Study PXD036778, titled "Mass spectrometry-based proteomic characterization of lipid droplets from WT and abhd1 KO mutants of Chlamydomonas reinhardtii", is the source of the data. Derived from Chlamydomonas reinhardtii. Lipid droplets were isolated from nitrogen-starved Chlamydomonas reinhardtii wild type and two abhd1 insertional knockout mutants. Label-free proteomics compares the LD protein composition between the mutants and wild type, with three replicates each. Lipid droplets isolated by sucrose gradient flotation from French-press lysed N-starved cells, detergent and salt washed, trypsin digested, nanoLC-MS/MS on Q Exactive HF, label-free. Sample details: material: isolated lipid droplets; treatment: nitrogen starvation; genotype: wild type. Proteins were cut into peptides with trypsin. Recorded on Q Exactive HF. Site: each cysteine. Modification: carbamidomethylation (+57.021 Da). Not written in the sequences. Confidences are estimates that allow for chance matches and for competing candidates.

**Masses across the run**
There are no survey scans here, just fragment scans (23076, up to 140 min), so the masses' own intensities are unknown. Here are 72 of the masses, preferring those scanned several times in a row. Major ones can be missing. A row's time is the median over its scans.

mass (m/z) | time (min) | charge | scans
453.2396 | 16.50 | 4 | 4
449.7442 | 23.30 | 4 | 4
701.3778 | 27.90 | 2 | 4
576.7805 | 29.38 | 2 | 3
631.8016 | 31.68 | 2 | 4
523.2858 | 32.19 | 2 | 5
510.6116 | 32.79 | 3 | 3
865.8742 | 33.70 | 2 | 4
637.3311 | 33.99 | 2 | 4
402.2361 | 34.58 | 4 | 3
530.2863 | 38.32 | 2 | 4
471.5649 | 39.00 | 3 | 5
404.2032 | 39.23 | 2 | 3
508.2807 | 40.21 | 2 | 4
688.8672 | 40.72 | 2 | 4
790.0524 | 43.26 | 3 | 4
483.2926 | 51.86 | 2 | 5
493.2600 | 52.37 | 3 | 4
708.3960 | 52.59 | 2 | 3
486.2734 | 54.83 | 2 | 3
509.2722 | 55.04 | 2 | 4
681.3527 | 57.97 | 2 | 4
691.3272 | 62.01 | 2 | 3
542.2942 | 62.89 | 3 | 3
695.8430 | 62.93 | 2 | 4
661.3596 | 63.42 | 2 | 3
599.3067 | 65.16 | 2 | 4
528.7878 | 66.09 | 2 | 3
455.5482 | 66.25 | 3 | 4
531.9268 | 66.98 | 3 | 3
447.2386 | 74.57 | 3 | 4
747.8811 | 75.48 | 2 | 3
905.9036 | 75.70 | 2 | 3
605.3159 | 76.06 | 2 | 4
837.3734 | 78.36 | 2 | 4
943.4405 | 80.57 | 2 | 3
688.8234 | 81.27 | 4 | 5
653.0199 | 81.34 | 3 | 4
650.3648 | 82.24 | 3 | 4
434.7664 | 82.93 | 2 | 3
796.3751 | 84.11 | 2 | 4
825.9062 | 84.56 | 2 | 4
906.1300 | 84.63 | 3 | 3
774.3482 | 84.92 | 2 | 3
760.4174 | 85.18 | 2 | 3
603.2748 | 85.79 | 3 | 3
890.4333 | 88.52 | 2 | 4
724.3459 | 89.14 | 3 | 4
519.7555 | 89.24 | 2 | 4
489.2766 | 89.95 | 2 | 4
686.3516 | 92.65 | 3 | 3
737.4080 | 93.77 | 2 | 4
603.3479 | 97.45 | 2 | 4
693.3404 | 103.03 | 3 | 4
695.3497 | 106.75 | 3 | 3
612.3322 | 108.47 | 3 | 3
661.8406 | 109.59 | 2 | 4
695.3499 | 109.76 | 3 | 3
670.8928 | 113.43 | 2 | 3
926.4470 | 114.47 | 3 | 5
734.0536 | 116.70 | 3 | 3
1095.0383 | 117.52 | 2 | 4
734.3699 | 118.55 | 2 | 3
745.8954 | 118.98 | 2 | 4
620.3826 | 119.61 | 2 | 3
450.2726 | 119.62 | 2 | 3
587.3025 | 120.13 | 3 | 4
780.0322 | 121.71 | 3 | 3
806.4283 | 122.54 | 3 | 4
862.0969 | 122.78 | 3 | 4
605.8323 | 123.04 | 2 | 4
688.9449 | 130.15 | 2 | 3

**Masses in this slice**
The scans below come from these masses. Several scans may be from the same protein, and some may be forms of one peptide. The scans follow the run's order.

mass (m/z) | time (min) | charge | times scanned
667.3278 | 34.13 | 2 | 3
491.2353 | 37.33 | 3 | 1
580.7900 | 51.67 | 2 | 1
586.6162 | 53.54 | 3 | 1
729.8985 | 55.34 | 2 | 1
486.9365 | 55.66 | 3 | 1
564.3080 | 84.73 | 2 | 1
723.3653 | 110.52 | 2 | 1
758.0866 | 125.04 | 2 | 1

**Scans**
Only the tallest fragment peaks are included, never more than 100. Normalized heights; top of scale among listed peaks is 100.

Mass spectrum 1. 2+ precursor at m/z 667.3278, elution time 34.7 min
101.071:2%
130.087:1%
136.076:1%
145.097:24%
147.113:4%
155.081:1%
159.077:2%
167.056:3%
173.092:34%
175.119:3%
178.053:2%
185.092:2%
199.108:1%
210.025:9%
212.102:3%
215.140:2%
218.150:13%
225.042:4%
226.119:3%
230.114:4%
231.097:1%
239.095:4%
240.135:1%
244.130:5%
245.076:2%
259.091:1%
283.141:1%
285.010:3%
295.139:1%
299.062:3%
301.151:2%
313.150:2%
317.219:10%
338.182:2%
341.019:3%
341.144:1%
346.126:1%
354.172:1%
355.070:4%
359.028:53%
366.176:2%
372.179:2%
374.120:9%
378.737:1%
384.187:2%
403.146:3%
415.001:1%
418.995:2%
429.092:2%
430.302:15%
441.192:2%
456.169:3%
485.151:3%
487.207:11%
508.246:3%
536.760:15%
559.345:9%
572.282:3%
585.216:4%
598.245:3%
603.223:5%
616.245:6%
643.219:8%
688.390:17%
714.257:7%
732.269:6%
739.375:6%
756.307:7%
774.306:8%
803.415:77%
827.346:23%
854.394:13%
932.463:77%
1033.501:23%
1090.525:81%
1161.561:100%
First choice: none found

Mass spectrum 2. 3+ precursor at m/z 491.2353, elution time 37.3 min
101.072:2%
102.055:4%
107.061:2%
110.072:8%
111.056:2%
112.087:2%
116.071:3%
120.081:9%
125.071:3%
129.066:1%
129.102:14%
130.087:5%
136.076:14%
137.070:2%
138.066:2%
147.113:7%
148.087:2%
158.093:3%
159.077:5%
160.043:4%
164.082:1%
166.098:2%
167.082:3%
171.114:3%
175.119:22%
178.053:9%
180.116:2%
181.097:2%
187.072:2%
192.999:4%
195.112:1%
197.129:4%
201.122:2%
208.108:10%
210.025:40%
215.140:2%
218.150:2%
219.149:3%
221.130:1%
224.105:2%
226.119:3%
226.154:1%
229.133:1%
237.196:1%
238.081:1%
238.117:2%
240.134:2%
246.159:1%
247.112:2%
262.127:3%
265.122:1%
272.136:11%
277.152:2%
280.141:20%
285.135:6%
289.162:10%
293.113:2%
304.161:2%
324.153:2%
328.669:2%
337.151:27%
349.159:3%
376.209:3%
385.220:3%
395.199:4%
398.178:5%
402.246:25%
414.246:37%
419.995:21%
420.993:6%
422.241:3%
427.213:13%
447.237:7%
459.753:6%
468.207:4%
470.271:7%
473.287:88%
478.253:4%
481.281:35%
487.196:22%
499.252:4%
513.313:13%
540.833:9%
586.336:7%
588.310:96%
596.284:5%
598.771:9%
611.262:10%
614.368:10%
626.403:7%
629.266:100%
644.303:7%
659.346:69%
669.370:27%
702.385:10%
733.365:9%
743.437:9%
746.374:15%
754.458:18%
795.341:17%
First choice: AAHFSDPSADAINR (99%)
From: R-SNARE protein, VAMP71-family (CHLRE_06g278172v5, A0A2K3DP36)
What each peak is: 175.119 y1; 289.162 y2; 402.246 y3; 473.287 y4; 588.310 y5; 659.346 y6; 746.374 y7; 280.141 b3; 427.213 b4; 629.266 b6; 158.093 y1-17; 272.136 y2-17; 385.220 y3-17; 125.071 b2-18; 262.127 b3-18; 611.262 b6-18; 795.341 b8-18; 398.178 b8-18(2+); 159.077 internal SA; 187.072 internal AD; 285.135 internal HF; 487.196 internal HFSD; 110.072 imm H; 112.087 imm R-17; 120.081 imm F

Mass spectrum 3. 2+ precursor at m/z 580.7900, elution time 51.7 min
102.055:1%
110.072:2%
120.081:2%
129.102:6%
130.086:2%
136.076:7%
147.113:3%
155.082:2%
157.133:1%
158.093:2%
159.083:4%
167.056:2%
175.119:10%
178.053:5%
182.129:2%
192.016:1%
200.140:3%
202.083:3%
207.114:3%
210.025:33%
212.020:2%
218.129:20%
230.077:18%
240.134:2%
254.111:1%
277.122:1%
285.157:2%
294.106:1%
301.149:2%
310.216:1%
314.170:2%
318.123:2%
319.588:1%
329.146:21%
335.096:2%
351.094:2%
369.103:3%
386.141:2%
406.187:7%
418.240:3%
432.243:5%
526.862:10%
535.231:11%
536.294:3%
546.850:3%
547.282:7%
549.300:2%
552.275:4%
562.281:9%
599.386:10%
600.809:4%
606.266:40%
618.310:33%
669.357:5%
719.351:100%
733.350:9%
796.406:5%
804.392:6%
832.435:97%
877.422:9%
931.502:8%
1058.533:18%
First choice: NDVILAEACR (99%)
From: Golgi apparatus protein 1 (CHLRE_01g005050v5, A8JFZ2)
What each peak is: 175.119 y1; 406.187 y3; 535.231 y4; 606.266 y5; 719.351 y6; 832.435 y7; 931.502 y8; 230.077 b2; 329.146 b3; 158.093 y1-17; 318.123 y2-17; 202.083 a2; 301.149 a3; 314.170 internal LAE; 102.055 imm E

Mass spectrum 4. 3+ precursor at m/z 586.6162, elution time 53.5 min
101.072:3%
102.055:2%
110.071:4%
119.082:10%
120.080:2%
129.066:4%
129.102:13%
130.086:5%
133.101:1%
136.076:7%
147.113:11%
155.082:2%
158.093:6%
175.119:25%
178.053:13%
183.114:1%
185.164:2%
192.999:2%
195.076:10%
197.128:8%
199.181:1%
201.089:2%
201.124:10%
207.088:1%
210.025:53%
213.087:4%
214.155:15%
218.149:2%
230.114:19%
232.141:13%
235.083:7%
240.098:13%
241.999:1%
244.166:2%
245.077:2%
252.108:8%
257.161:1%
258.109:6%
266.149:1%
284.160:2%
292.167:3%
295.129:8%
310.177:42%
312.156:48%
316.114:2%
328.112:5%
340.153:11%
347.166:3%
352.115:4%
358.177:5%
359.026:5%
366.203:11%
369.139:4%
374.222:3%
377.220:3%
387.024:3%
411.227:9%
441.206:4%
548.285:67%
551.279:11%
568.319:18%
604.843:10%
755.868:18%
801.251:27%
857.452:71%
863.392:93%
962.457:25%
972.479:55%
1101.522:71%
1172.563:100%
First choice: TQQEVAEDYRLDYK (99%)
From: Golgi apparatus protein 1 (CHLRE_01g005050v5, A8JFZ2)
What each peak is: 147.113 y1; 310.177 y2; 857.452 y6; 972.479 y7; 1101.522 y8; 1172.563 y9; 230.114 b2; 358.177 b3; 129.102 y1-18; 130.086 y1-17; 292.167 y2-18; 755.868 y12-18(2+); 213.087 b2-17; 316.114 internal AED; 548.285 internal DYRL; 101.072 imm Q; 102.055 imm E; 136.076 imm Y

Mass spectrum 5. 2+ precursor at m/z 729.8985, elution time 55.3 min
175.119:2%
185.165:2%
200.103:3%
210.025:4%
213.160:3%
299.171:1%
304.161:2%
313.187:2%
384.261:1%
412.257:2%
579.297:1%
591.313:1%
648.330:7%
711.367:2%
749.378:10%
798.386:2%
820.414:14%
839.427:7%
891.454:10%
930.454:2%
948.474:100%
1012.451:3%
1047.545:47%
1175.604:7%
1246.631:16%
First choice: VLAQVGAATGSSLER (99%)
From: EF-hand domain-containing protein (CHLRE_15g641250v5, A8JHJ4)
What each peak is: 175.119 y1; 304.161 y2; 591.313 y5; 648.330 y6; 749.378 y7; 820.414 y8; 891.454 y9; 948.474 y10; 1047.545 y11; 1175.604 y12; 1246.631 y13; 213.160 b2; 412.257 b4; 579.297 y12-18(2+); 185.165 a2; 384.261 a4; 200.103 internal AQ; 299.171 internal AQV; 313.187 internal LAQ

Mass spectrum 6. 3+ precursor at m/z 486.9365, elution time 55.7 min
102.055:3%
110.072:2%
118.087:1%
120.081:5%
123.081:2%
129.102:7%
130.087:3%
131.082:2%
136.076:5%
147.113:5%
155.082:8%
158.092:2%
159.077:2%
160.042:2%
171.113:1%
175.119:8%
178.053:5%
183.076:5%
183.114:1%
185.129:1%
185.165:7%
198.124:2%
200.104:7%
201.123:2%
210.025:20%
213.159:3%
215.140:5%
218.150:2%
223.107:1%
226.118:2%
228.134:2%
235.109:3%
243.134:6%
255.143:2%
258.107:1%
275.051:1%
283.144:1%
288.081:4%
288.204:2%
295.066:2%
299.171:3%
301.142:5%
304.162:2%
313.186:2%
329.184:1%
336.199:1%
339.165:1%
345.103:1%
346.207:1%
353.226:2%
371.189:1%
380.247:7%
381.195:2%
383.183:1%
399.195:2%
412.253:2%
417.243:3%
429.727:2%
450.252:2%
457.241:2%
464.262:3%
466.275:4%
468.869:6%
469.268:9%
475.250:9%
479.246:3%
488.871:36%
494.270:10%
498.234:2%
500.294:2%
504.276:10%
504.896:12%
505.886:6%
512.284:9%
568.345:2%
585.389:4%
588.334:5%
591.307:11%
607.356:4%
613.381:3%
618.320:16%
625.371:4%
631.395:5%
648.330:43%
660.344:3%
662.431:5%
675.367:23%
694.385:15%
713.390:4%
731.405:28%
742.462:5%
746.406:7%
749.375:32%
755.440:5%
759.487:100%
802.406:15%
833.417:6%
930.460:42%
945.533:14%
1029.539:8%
The same neutral mass as scan 5, at another charge and at about the same time. The peaks in common include scan 5's b2, b4, y1, y2, y5, y6 and y7.
First choice: VLAQVGAATGSSLER (99%)
From: EF-hand domain-containing protein (CHLRE_15g641250v5, A8JHJ4)
What each peak is: 175.119 y1; 304.162 y2; 417.243 y3; 504.276 y4; 591.307 y5; 648.330 y6; 749.375 y7; 213.159 b2; 412.253 b4; 568.345 b6; 158.092 y1-17; 802.406 y8-18; 930.460 y10-18; 1029.539 y11-18; 185.165 a2; 200.104 internal GAA; 228.134 internal VGA; 299.171 internal AQV; 313.186 internal LAQ; 102.055 imm E

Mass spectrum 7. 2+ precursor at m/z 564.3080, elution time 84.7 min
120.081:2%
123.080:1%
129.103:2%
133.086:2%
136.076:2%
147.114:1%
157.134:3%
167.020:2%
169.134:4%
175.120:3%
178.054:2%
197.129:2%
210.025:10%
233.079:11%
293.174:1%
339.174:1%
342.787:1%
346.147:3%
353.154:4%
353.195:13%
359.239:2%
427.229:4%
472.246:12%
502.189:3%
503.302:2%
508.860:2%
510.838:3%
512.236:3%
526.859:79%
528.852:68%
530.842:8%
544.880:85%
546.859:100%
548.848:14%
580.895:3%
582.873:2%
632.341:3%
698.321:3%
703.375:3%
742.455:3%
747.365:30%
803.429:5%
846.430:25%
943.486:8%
First choice: ALPVDEAWVK (99%)
From: Phosphoinositide phospholipase C (plc, I6PEB9)
What each peak is: 147.114 y1; 503.302 y4; 632.341 y5; 747.365 y6; 846.430 y7; 943.486 y8; 472.246 y8(2+); 129.103 y1-18; 157.134 a2

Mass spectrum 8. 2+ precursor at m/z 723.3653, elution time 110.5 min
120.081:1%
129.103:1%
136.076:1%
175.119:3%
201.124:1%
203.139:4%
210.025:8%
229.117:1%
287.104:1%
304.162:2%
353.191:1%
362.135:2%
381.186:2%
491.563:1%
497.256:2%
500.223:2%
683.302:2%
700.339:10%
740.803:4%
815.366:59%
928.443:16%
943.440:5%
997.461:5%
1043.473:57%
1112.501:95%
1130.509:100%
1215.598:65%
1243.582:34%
First choice: no reliable match

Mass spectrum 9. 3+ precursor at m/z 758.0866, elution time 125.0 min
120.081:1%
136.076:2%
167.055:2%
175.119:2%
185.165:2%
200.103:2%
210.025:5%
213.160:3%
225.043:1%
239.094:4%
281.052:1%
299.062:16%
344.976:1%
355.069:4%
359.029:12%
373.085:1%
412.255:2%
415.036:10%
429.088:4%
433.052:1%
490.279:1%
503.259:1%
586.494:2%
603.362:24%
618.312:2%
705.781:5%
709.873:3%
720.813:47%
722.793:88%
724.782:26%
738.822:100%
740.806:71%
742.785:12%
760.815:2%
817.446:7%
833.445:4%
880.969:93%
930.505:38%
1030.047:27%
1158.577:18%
First choice: VLAQVGAATGSSLERLDLPAFR at M+1 (90%)
From: EF-hand domain-containing protein (CHLRE_15g641250v5, A8JHJ4)
What each peak is: 175.119 y1; 490.279 y4; 603.362 y5; 880.969 y17(2+); 930.505 y18(2+); 1030.047 y20(2+); 213.160 b2; 412.255 b4; 185.165 a2; 200.103 internal GAA; 120.081 imm F

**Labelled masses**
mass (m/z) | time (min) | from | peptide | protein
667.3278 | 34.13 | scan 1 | unknown | -
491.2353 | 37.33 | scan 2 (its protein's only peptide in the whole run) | AAHFSDPSADAINR | R-SNARE protein, VAMP71-family (A0A2K3DP36) (rests on one peptide)
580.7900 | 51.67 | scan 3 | NDVILAEACR | Golgi apparatus protein 1 (A8JFZ2)
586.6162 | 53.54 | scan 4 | TQQEVAEDYRLDYK | Golgi apparatus protein 1 (A8JFZ2)
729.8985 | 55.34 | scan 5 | VLAQVGAATGSSLER | EF-hand domain-containing protein (A8JHJ4)
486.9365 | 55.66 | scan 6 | VLAQVGAATGSSLER | EF-hand domain-containing protein (A8JHJ4)
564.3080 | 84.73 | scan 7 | ALPVDEAWVK | plc
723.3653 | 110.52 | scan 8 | unknown | -
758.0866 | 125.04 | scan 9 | VLAQVGAATGSSLERLDLPAFR at M+1 | EF-hand domain-containing protein (A8JHJ4)

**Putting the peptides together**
- Scans 3 and 4: 2 peptides of Golgi apparatus protein 1 (CHLRE_01g005050v5, A8JFZ2). These scans cover residues 170-183 and 545-554 of its 870 residues.
- Scans 5, 6 and 9: 2 peptides of EF-hand domain-containing protein (CHLRE_15g641250v5, A8JHJ4). These scans cover residues 141-162 of its 181 residues.